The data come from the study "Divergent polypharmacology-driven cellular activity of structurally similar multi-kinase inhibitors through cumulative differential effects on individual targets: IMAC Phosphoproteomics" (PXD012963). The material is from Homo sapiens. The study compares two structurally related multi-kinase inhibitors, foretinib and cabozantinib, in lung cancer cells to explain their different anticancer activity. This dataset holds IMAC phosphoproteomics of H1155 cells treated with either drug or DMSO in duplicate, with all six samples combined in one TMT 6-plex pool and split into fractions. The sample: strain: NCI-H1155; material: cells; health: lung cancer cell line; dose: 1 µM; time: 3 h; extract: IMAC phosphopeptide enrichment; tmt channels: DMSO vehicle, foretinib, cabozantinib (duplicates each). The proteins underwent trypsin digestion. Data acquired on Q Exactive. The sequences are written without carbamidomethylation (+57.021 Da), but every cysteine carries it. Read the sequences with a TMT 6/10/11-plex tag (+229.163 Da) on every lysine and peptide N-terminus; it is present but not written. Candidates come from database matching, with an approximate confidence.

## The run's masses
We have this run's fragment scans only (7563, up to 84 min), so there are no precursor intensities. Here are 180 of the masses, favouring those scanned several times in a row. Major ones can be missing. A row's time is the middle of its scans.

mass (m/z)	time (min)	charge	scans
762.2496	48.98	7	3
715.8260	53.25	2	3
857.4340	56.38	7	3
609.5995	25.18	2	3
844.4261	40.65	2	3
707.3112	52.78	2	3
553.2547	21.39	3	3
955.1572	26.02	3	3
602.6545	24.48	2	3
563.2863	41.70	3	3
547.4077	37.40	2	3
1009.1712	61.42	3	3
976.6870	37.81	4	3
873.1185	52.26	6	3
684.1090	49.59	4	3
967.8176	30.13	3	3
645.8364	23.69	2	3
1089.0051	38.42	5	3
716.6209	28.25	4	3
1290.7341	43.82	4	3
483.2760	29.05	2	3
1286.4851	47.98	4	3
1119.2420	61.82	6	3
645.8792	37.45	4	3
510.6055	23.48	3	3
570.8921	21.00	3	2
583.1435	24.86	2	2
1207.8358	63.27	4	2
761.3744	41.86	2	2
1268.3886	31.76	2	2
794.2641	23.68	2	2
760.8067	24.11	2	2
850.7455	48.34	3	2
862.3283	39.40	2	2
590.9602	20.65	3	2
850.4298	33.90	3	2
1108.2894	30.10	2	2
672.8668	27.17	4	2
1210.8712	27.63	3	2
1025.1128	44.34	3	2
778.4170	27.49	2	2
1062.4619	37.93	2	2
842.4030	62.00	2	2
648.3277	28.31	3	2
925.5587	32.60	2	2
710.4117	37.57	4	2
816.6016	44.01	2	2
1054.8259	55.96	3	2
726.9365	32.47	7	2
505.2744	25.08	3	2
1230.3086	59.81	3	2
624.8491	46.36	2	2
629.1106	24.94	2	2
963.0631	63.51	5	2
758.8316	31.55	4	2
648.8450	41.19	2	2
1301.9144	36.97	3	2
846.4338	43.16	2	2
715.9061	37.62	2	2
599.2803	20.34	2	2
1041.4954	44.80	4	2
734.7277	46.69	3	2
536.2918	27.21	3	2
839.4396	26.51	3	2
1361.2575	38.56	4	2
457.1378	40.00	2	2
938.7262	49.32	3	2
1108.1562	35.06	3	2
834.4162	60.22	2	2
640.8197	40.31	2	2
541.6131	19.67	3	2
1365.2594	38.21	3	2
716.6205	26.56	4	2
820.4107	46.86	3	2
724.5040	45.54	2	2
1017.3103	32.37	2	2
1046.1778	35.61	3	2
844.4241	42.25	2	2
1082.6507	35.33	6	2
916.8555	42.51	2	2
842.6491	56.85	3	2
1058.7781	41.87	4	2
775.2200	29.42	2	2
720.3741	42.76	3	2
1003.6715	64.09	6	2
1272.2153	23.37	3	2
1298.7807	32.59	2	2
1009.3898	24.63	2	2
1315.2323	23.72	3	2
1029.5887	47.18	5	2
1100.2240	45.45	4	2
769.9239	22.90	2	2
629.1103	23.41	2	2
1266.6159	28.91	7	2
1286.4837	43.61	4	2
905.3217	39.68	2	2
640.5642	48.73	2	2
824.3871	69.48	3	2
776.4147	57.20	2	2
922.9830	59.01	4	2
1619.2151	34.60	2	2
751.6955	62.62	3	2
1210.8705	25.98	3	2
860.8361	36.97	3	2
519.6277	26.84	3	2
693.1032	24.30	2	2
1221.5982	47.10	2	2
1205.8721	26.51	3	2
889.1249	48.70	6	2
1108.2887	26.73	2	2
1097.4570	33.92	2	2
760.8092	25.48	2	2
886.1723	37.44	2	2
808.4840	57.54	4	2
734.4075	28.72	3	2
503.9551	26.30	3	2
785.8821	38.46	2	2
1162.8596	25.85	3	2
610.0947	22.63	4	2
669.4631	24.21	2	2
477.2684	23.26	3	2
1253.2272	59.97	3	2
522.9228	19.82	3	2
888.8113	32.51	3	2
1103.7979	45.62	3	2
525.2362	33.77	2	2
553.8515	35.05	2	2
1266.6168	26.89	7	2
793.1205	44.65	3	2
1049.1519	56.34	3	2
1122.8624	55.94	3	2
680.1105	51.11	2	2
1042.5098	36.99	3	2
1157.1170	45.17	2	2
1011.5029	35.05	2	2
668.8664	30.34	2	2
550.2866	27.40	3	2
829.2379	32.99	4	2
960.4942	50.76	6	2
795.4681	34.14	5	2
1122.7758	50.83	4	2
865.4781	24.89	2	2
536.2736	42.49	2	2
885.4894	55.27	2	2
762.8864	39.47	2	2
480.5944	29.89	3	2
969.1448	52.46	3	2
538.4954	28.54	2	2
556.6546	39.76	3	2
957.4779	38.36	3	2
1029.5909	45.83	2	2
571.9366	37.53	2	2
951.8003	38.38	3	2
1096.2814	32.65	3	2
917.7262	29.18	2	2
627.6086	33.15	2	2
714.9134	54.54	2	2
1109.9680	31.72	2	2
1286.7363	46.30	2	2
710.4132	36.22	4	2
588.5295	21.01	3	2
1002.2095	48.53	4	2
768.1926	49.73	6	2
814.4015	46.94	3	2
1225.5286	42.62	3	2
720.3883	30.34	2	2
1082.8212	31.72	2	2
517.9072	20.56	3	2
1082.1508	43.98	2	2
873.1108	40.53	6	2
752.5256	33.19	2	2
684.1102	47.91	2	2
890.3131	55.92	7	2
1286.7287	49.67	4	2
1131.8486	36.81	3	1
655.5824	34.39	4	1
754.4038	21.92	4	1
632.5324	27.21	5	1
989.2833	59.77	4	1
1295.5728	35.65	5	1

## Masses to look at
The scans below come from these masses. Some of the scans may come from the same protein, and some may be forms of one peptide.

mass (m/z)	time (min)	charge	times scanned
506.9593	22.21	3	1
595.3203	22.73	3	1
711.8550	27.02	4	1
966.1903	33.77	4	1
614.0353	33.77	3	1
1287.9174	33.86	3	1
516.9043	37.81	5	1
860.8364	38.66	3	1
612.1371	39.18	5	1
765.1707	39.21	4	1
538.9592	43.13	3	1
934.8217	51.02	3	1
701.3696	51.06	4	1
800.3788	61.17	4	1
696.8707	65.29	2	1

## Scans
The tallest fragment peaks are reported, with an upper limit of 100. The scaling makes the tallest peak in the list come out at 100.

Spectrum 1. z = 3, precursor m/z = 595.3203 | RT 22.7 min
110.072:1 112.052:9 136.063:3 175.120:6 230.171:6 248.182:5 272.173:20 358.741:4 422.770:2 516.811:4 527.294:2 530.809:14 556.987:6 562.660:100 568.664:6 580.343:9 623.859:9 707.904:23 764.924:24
Proposed sequence: KEQSEVSVS[+79.9663]PR
P(correct): 0.98
Lower-ranked matches: n/a
From: Arginine/serine-rich coiled-coil protein 2 (RSRC2, Q7L4I2)
Marked peaks: {"175.120": "y1", "230.171": "intact tag", "272.173": "y2", "358.741": "b2 2+", "422.770": "b3 2+", "527.294": "y5-H3PO4", "530.809": "b5 2+", "562.660": "precursor-H3PO4 3+", "580.343": "b6 2+", "623.859": "b7 2+", "707.904": "b9-H3PO4 2+"}

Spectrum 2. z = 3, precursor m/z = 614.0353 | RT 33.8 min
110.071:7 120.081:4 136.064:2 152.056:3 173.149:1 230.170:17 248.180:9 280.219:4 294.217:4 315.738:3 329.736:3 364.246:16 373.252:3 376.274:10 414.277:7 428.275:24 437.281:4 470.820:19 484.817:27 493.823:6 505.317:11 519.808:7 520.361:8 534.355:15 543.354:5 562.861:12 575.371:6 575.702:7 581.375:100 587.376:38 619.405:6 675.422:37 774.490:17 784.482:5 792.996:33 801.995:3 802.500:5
Proposed sequence: KAS[+79.9663]QLVGIEK
P(correct): 0.99
Lower-ranked matches: n/a
From: Ubiquitin-conjugating enzyme E2 T (UBE2T, Q9NPD8)
Marked peaks: {"230.170": "intact tag", "294.217": "b1 2+", "329.736": "b2 2+", "364.246": "b3-H3PO4 2+", "376.274": "y1", "428.275": "b4-H3PO4 2+", "484.817": "b5-H3PO4 2+", "505.317": "y2", "534.355": "b6-H3PO4 2+", "562.861": "b7-H3PO4 2+", "581.375": "precursor-H3PO4 3+", "619.405": "b8-H3PO4 2+", "675.422": "y4", "774.490": "y5"}

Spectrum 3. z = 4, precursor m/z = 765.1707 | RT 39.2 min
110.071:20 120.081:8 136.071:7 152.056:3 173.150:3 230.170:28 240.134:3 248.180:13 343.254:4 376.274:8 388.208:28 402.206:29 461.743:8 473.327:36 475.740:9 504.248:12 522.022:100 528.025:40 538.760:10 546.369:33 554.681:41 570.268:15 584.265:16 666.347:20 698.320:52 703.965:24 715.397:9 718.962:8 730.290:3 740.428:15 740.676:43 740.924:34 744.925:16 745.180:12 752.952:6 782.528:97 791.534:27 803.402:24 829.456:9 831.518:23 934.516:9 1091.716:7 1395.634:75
Proposed sequence: LCYHFGCLDPPLKKS[+79.9663]PK as its M+1 isotope
P(correct): 0.99
Lower-ranked matches: n/a
From: PHD finger protein 14 (PHF14, O94880)
Marked peaks: {"110.071": "imm. H", "120.081": "imm. F", "230.170": "intact tag", "343.254": "b1", "376.274": "y1", "402.206": "b4 2+", "473.327": "y2", "475.740": "b5 2+", "504.248": "b6 2+", "554.681": "y8 3+", "584.265": "b7 2+", "666.347": "b3", "698.320": "b9 2+", "740.428": "precursor-H3PO4 4+", "740.676": "precursor-H3PO4 4+ isotope", "740.924": "precursor-H3PO4 4+ 2nd isotope", "782.528": "y8-H3PO4 2+", "803.402": "b4", "831.518": "y8 2+", "1395.634": "b9"}

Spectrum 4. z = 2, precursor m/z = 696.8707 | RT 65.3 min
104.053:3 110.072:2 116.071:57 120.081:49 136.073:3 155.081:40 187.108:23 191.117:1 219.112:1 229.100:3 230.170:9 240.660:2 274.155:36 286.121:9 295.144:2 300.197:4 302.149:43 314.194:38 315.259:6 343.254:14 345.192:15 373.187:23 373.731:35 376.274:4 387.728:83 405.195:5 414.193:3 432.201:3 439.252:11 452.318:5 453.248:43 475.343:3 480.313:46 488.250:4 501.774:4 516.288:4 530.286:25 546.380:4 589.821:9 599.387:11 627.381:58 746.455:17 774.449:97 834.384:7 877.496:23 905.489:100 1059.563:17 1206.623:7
Proposed sequence: LHFFMPGFAP
P(correct): 0.99
Lower-ranked matches: n/a
From: Tubulin beta-3 chain (TUBB3, Q13509) (or a close relative)
Marked peaks: {"104.053": "imm. M", "110.072": "imm. H", "116.071": "y1", "120.081": "imm. F", "155.081": "internal PG", "187.108": "y2", "191.117": "internal FA-CO", "219.112": "internal FA", "229.100": "internal MP", "230.170": "intact tag", "286.121": "internal MPG", "295.144": "internal FF", "302.149": "internal PGF", "315.259": "a1", "343.254": "b1", "373.187": "y4-H2O", "432.201": "internal HFF", "452.318": "a2", "453.248": "b5 2+", "480.313": "b2", "488.250": "y5", "501.774": "b6 2+", "530.286": "b7 2+", "599.387": "a3", "627.381": "b3", "746.455": "a4", "774.449": "b4", "877.496": "a5", "905.489": "b5", "1059.563": "b7", "1206.623": "b8"}

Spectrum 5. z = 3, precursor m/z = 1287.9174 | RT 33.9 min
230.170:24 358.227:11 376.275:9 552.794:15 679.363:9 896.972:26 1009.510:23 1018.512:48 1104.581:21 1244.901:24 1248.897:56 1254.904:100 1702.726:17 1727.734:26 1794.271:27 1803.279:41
Proposed sequence: QTGYGWICQECDSS[+79.9663]SSKEDENEAERK as its M+1 isotope
P(correct): 0.25
Lower-ranked matches: QTGYGWICQECDSSS[+79.9663]SKEDENEAERK as its M+1 isotope (0.20); QTGYGWICQECDS[+79.9663]SSSKEDENEAERK as its M+1 isotope (0.10)
The site of the modification is ambiguous.
From: PHD finger protein 14 (PHF14, O94880), if the peptide is right
Marked peaks for the leading candidate: {"230.170": "intact tag", "358.227": "b1", "376.275": "y1", "552.794": "y7 2+", "679.363": "b4", "896.972": "y11 2+", "1018.512": "b7-NH3", "1104.581": "y7", "1727.734": "b12"}

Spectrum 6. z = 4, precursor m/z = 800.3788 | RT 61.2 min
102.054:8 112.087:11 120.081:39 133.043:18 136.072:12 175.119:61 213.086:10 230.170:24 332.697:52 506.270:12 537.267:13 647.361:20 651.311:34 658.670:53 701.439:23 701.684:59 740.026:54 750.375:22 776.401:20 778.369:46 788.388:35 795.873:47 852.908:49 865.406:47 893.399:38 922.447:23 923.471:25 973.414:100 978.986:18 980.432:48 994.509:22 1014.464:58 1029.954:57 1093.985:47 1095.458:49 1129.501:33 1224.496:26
Proposed sequence: FCNVDDDELREYCIQAFESFVRR as its M+1 isotope
P(correct): 0.99
Lower-ranked matches: n/a
From: Cullin-associated NEDD8-dissociated protein 1 (CAND1, Q86VP6)
Marked peaks: {"102.054": "imm. E", "112.087": "imm. R-NH3", "120.081": "imm. F", "133.043": "imm. C(cam)", "175.119": "y1", "230.170": "intact tag", "332.697": "y5 2+", "506.270": "y8 2+", "537.267": "b2", "647.361": "y5-NH3", "651.311": "b3", "658.670": "y15 3+", "701.684": "y16 3+", "740.026": "y17 3+", "750.375": "b4", "776.401": "y6-NH3", "778.369": "y18 3+", "788.388": "y12 2+", "795.873": "precursor-NH3 4+", "852.908": "y13 2+", "865.406": "b5", "893.399": "b12 2+", "922.447": "y14-NH3 2+", "923.471": "y7-NH3", "973.414": "b13 2+", "978.986": "y15-NH3 2+", "980.432": "b6", "994.509": "y8-NH3", "1029.954": "b14 2+", "1093.985": "b15 2+", "1095.458": "b7", "1129.501": "b16 2+", "1224.496": "b8"}

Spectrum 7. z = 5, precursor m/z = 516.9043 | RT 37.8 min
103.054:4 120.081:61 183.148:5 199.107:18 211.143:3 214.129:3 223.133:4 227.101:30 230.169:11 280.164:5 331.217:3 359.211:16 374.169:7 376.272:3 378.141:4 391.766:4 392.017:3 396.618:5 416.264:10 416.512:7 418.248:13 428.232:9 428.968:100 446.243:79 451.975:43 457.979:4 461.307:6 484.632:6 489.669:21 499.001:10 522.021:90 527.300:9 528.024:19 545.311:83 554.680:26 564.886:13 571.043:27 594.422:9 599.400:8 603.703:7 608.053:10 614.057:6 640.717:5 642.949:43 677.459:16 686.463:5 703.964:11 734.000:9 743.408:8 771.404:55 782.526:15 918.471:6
Proposed sequence: ESVPEFPLS[+79.9663]PPKKK as its M+1 isotope
P(correct): 0.99
Lower-ranked matches: n/a
From: Stathmin (STMN1, P16949)
Marked peaks: {"120.081": "imm. F", "183.148": "internal PL-CO", "199.107": "internal PE-CO", "211.143": "internal PL", "227.101": "internal PE", "230.169": "intact tag", "331.217": "a1", "359.211": "b1", "374.169": "internal PEF", "376.272": "y1", "378.141": "internal PLS[+79.9663]", "396.618": "y4 3+", "418.248": "a2", "428.232": "b2-H2O", "428.968": "y5 3+", "446.243": "b2", "484.632": "y6 3+", "527.300": "b3-H2O", "545.311": "b3", "554.680": "y8 3+", "594.422": "y4 2+", "603.703": "y9 3+", "642.949": "y5 2+", "677.459": "y6-H3PO4 2+", "734.000": "y7-H3PO4 2+", "743.408": "a5", "771.404": "b5", "782.526": "y8-H3PO4 2+", "918.471": "b6"}

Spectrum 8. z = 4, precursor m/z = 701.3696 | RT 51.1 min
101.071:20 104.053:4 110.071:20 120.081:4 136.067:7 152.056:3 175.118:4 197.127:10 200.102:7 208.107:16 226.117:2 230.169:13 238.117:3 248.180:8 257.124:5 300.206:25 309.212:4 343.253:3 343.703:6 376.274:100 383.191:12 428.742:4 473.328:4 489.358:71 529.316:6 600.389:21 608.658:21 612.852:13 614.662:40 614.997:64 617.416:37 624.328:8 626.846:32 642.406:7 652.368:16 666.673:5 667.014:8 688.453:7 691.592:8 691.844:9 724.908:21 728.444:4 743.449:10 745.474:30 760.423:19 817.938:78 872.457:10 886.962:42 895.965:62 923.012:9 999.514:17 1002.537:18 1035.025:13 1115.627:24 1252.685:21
Proposed sequence: LGELTMQLHPVADSS[+79.9663]PAGAQIK as its M+1 isotope
P(correct): 0.85
Lower-ranked matches: LGELTMQLHPVADS[+79.9663]SPAGAQIK as its M+1 isotope (0.15)
The site of the modification is ambiguous.
From: Isoform 2 of BPTF-associated chromatin complex component 1 (BACC1, Q8IXM2-2)
Marked peaks for the leading candidate: {"101.071": "imm. Q", "104.053": "imm. M", "110.071": "imm. H", "197.127": "internal PV", "200.102": "internal AQ", "226.117": "internal PAG", "230.169": "intact tag", "257.124": "internal GAQ", "309.212": "y3 2+", "343.253": "b1", "376.274": "y1", "383.191": "internal PVAD", "489.358": "y2", "529.316": "b3", "600.389": "y3-NH3", "617.416": "y3", "626.846": "b9 2+", "642.406": "b4", "688.453": "y4", "724.908": "b11 2+", "728.444": "y5-NH3", "743.449": "b5", "745.474": "y5", "760.423": "b12 2+", "817.938": "b13 2+", "895.965": "b15-H3PO4 2+", "1002.537": "b7", "1115.627": "b8", "1252.685": "b9"}

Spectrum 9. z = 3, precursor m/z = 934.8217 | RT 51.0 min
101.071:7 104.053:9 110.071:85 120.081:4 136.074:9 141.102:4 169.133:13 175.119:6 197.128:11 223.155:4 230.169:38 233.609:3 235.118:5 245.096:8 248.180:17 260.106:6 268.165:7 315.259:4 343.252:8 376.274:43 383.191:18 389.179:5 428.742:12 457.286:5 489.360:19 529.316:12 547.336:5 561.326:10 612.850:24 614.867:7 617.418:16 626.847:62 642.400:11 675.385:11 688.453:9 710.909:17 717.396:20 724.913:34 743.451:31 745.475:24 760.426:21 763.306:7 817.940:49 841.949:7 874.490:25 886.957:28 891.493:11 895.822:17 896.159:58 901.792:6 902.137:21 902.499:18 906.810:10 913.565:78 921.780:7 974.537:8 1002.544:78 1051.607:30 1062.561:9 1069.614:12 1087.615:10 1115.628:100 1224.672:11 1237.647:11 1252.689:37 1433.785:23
Proposed sequence: LGELTMQLHPVADSS[+79.9663]PAGAQIK as its M+1 isotope
P(correct): 0.85
Lower-ranked matches: LGELTMQLHPVADS[+79.9663]SPAGAQIK as its M+1 isotope (0.10)
The site of the modification is ambiguous.
From: Isoform 2 of BPTF-associated chromatin complex component 1 (BACC1, Q8IXM2-2)
Marked peaks for the leading candidate: {"101.071": "imm. Q", "104.053": "imm. M", "110.071": "imm. H", "169.133": "internal PV-CO", "197.128": "internal PV", "230.169": "intact tag", "235.118": "internal HP", "260.106": "internal MQ", "268.165": "internal PVA", "315.259": "a1", "343.252": "b1", "376.274": "y1", "383.191": "internal PVAD", "457.286": "y7 2+", "489.360": "y2", "529.316": "b3", "617.418": "y3", "626.847": "b9 2+", "642.400": "b4", "688.453": "y4", "724.913": "b11 2+", "743.451": "b5", "745.475": "y5", "760.426": "b12 2+", "817.940": "b13 2+", "874.490": "b6", "913.565": "y7", "1002.544": "b7", "1062.561": "y8-H2O", "1069.614": "y9-H3PO4", "1115.628": "b8", "1252.689": "b9"}

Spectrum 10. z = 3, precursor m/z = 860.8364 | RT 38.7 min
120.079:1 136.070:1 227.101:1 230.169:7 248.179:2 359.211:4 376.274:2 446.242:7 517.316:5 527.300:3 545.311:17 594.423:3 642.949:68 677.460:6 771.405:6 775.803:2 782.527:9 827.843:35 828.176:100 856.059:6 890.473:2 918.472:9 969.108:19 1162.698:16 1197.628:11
Proposed sequence: ESVPEFPLS[+79.9663]PPKKK as its M+1 isotope
P(correct): 0.99
Lower-ranked matches: n/a
From: Stathmin (STMN1, P16949)
Marked peaks: {"120.079": "imm. F", "227.101": "internal PE", "230.169": "intact tag", "359.211": "b1", "376.274": "y1", "446.242": "b2", "517.316": "a3", "527.300": "b3-H2O", "545.311": "b3", "594.423": "y4 2+", "642.949": "y5 2+", "677.460": "y6-H3PO4 2+", "771.405": "b5", "782.527": "y8-H3PO4 2+", "827.843": "precursor-H3PO4 3+", "828.176": "precursor-H3PO4 3+ isotope", "856.059": "y9-H3PO4 2+", "890.473": "a6", "918.472": "b6", "969.108": "y11-H3PO4 2+", "1197.628": "b9-H3PO4"}

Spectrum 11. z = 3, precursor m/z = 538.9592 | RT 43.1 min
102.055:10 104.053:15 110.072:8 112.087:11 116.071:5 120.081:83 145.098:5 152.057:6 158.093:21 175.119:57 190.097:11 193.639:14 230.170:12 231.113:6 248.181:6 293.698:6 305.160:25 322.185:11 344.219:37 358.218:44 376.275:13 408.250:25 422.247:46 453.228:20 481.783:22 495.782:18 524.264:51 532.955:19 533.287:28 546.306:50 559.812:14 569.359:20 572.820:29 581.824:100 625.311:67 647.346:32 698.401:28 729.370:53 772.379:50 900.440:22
Proposed sequence: RISEQFTAMFR
P(correct): 0.99
Lower-ranked matches: n/a
From: Tubulin beta-3 chain (TUBB3, Q13509) (or a close relative)
Marked peaks: {"102.055": "imm. E", "104.053": "imm. M", "112.087": "imm. R-NH3", "120.081": "imm. F", "158.093": "y1-NH3", "175.119": "y1", "193.639": "b1 2+", "230.170": "intact tag", "293.698": "b3 2+", "305.160": "y2-NH3", "322.185": "y2", "358.218": "b4 2+", "422.247": "b5 2+", "453.228": "y3", "495.782": "b6 2+", "524.264": "y4", "532.955": "precursor-H2O 3+", "533.287": "precursor-NH3 3+", "546.306": "b7 2+", "569.359": "b3-NH3", "572.820": "b8-H2O 2+", "581.824": "b8 2+", "625.311": "y5", "647.346": "b9 2+", "698.401": "b4-NH3", "772.379": "y6", "900.440": "y7"}

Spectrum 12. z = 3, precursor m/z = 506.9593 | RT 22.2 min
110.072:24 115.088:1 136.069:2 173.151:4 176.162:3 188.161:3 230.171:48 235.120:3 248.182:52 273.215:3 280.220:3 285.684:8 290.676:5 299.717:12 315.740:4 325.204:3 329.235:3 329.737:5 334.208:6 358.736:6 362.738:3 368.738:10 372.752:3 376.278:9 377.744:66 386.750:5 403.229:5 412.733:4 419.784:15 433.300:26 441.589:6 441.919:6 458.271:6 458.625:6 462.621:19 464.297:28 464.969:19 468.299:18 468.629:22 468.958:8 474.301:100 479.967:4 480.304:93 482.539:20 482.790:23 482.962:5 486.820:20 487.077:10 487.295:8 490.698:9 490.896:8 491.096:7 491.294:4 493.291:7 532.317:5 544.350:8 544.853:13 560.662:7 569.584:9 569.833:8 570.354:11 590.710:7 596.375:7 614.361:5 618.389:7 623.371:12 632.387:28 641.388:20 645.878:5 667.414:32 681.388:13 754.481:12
Proposed sequence: LVRSS[+79.9663]PHGK
P(correct): 0.85
Lower-ranked matches: LVRS[+79.9663]SPHGK (0.10)
The site of the modification is ambiguous.
From: Crk-like protein (CRKL, P46109)
Marked peaks for the leading candidate: {"110.072": "imm. H", "230.171": "intact tag", "285.684": "y3 2+", "299.717": "b3 2+", "334.208": "y4 2+", "376.278": "y1", "377.744": "b5-H3PO4 2+", "433.300": "y2", "474.301": "precursor-H3PO4 3+", "570.354": "y3", "667.414": "y4", "754.481": "b5-H3PO4"}

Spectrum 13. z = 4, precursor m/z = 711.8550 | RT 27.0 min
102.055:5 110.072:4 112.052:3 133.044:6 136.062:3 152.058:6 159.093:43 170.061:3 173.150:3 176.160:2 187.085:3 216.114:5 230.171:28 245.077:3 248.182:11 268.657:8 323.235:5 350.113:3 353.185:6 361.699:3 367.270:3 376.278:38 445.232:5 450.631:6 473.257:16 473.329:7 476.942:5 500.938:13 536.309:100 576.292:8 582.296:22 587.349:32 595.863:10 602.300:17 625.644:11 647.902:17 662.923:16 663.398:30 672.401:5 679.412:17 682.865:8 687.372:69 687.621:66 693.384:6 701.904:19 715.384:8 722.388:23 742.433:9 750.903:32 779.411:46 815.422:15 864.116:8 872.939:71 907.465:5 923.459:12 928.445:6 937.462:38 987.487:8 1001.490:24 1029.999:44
Proposed sequence: AGDELTKM[+15.9949]EDEDEQGWCK
P(correct): 0.99
Lower-ranked matches: n/a
From: Protein kinase C and casein kinase substrate in neurons protein 2 (PACSIN2, Q9UNF0)
Marked peaks: {"102.055": "imm. E", "133.044": "imm. C(cam)", "159.093": "imm. W", "230.171": "intact tag", "268.657": "y2 2+", "353.185": "y3-NH3 2+", "361.699": "y3 2+", "376.278": "y1", "473.257": "b3", "536.309": "y2", "587.349": "b7 2+", "602.300": "b4", "715.384": "b5", "722.388": "y3", "779.411": "y4", "907.465": "y5"}

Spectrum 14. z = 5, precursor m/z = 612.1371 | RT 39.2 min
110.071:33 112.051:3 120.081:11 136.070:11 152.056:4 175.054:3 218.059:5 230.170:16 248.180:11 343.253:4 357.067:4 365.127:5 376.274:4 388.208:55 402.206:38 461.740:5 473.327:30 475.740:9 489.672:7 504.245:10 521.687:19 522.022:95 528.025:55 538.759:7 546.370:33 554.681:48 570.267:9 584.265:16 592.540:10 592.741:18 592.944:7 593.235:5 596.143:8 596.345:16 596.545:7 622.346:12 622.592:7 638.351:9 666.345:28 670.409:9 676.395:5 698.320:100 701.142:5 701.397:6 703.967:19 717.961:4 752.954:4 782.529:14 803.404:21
Proposed sequence: LCYHFGCLDPPLKKS[+79.9663]PK
P(correct): 0.99
Lower-ranked matches: n/a
From: PHD finger protein 14 (PHF14, O94880)
Marked peaks: {"110.071": "imm. H", "120.081": "imm. F", "218.059": "internal GC", "230.170": "intact tag", "343.253": "b1", "365.127": "internal FGC", "376.274": "y1", "402.206": "b4 2+", "473.327": "y2", "475.740": "b5 2+", "504.245": "b6 2+", "554.681": "y8 3+", "584.265": "b7 2+", "592.540": "precursor-H3PO4 5+", "592.741": "precursor-H3PO4 5+ isotope", "592.944": "precursor-H3PO4 5+ 2nd isotope", "638.351": "a3", "666.345": "b3", "698.320": "b9 2+", "782.529": "y8-H3PO4 2+", "803.404": "b4"}

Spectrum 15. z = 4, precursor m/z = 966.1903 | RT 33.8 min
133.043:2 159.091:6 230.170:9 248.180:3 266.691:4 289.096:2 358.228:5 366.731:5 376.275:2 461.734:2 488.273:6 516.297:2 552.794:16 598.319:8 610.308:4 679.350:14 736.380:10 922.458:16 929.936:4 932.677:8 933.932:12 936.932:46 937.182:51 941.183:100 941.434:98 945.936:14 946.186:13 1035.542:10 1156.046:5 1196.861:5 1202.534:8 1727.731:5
Proposed sequence: QTGYGWICQECDSS[+79.9663]SSKEDENEAERK as its M+1 isotope
P(correct): 0.25
Lower-ranked matches: QTGYGWICQECDSSS[+79.9663]SKEDENEAERK as its M+1 isotope (0.25); QTGYGWICQECDS[+79.9663]SSSKEDENEAERK as its M+1 isotope (0.25); QTGYGWICQECDSSSS[+79.9663]KEDENEAERK as its M+1 isotope (0.25)
The site of the modification is ambiguous.
From: PHD finger protein 14 (PHF14, O94880)
Marked peaks for the leading candidate: {"133.043": "imm. C(cam)", "159.091": "imm. W", "230.170": "intact tag", "266.691": "y2 2+", "289.096": "internal CQ", "358.228": "b1", "366.731": "y4 2+", "376.275": "y1", "488.273": "y6 2+", "516.297": "b3", "552.794": "y7 2+", "598.319": "y11 3+", "610.308": "y8 2+", "736.380": "b5", "922.458": "b6", "941.434": "precursor-H3PO4 4+", "1035.542": "b7", "1156.046": "y16-H3PO4 2+", "1727.731": "b12"}

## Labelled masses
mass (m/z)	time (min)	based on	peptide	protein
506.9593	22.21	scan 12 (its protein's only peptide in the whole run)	LVRSS[+79.9663]PHGK (site uncertain)	CRKL (rests on one peptide)
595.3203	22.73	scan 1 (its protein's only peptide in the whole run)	KEQSEVSVS[+79.9663]PR	RSRC2 (rests on one peptide)
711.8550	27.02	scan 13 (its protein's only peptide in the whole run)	AGDELTKM[+15.9949]EDEDEQGWCK	PACSIN2 (rests on one peptide)
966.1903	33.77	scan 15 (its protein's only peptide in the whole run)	QTGYGWICQECDSS[+79.9663]SSKEDENEAERK as its M+1 isotope (site uncertain)	PHF14 (rests on one peptide)
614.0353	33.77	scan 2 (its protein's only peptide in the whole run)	KAS[+79.9663]QLVGIEK	UBE2T (rests on one peptide)
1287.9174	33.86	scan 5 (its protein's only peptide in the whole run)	QTGYGWICQECDSS[+79.9663]SSKEDENEAERK as its M+1 isotope (only a guess)	PHF14, if the peptide is right (rests on one peptide)
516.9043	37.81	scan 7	ESVPEFPLS[+79.9663]PPKKK as its M+1 isotope	STMN1
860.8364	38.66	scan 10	ESVPEFPLS[+79.9663]PPKKK as its M+1 isotope	STMN1
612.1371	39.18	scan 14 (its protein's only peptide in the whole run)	LCYHFGCLDPPLKKS[+79.9663]PK	PHF14 (rests on one peptide)
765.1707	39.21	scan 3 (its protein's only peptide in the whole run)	LCYHFGCLDPPLKKS[+79.9663]PK as its M+1 isotope	PHF14 (rests on one peptide)
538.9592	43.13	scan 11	RISEQFTAMFR	TUBB3 (or a close relative)
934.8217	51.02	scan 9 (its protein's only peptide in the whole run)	LGELTMQLHPVADSS[+79.9663]PAGAQIK as its M+1 isotope (site uncertain)	BACC1 (rests on one peptide)
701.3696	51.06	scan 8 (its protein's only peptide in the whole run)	LGELTMQLHPVADSS[+79.9663]PAGAQIK as its M+1 isotope (site uncertain)	BACC1 (rests on one peptide)
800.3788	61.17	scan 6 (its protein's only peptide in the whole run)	FCNVDDDELREYCIQAFESFVRR as its M+1 isotope	CAND1 (rests on one peptide)
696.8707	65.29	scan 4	LHFFMPGFAP	TUBB3 (or a close relative)

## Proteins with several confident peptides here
- Scans 3, 14 and 15: 2 peptides of PHD finger protein 14 (PHF14, O94880). These scans cover residues 891-933 of its 948 residues. Scan 5 may belong here too.
- Scans 4 and 11: 2 peptides of Tubulin beta-3 chain (TUBB3, Q13509). These scans cover residues 263-272 and 380-390 of its 450 residues. Each could also come from a close relative.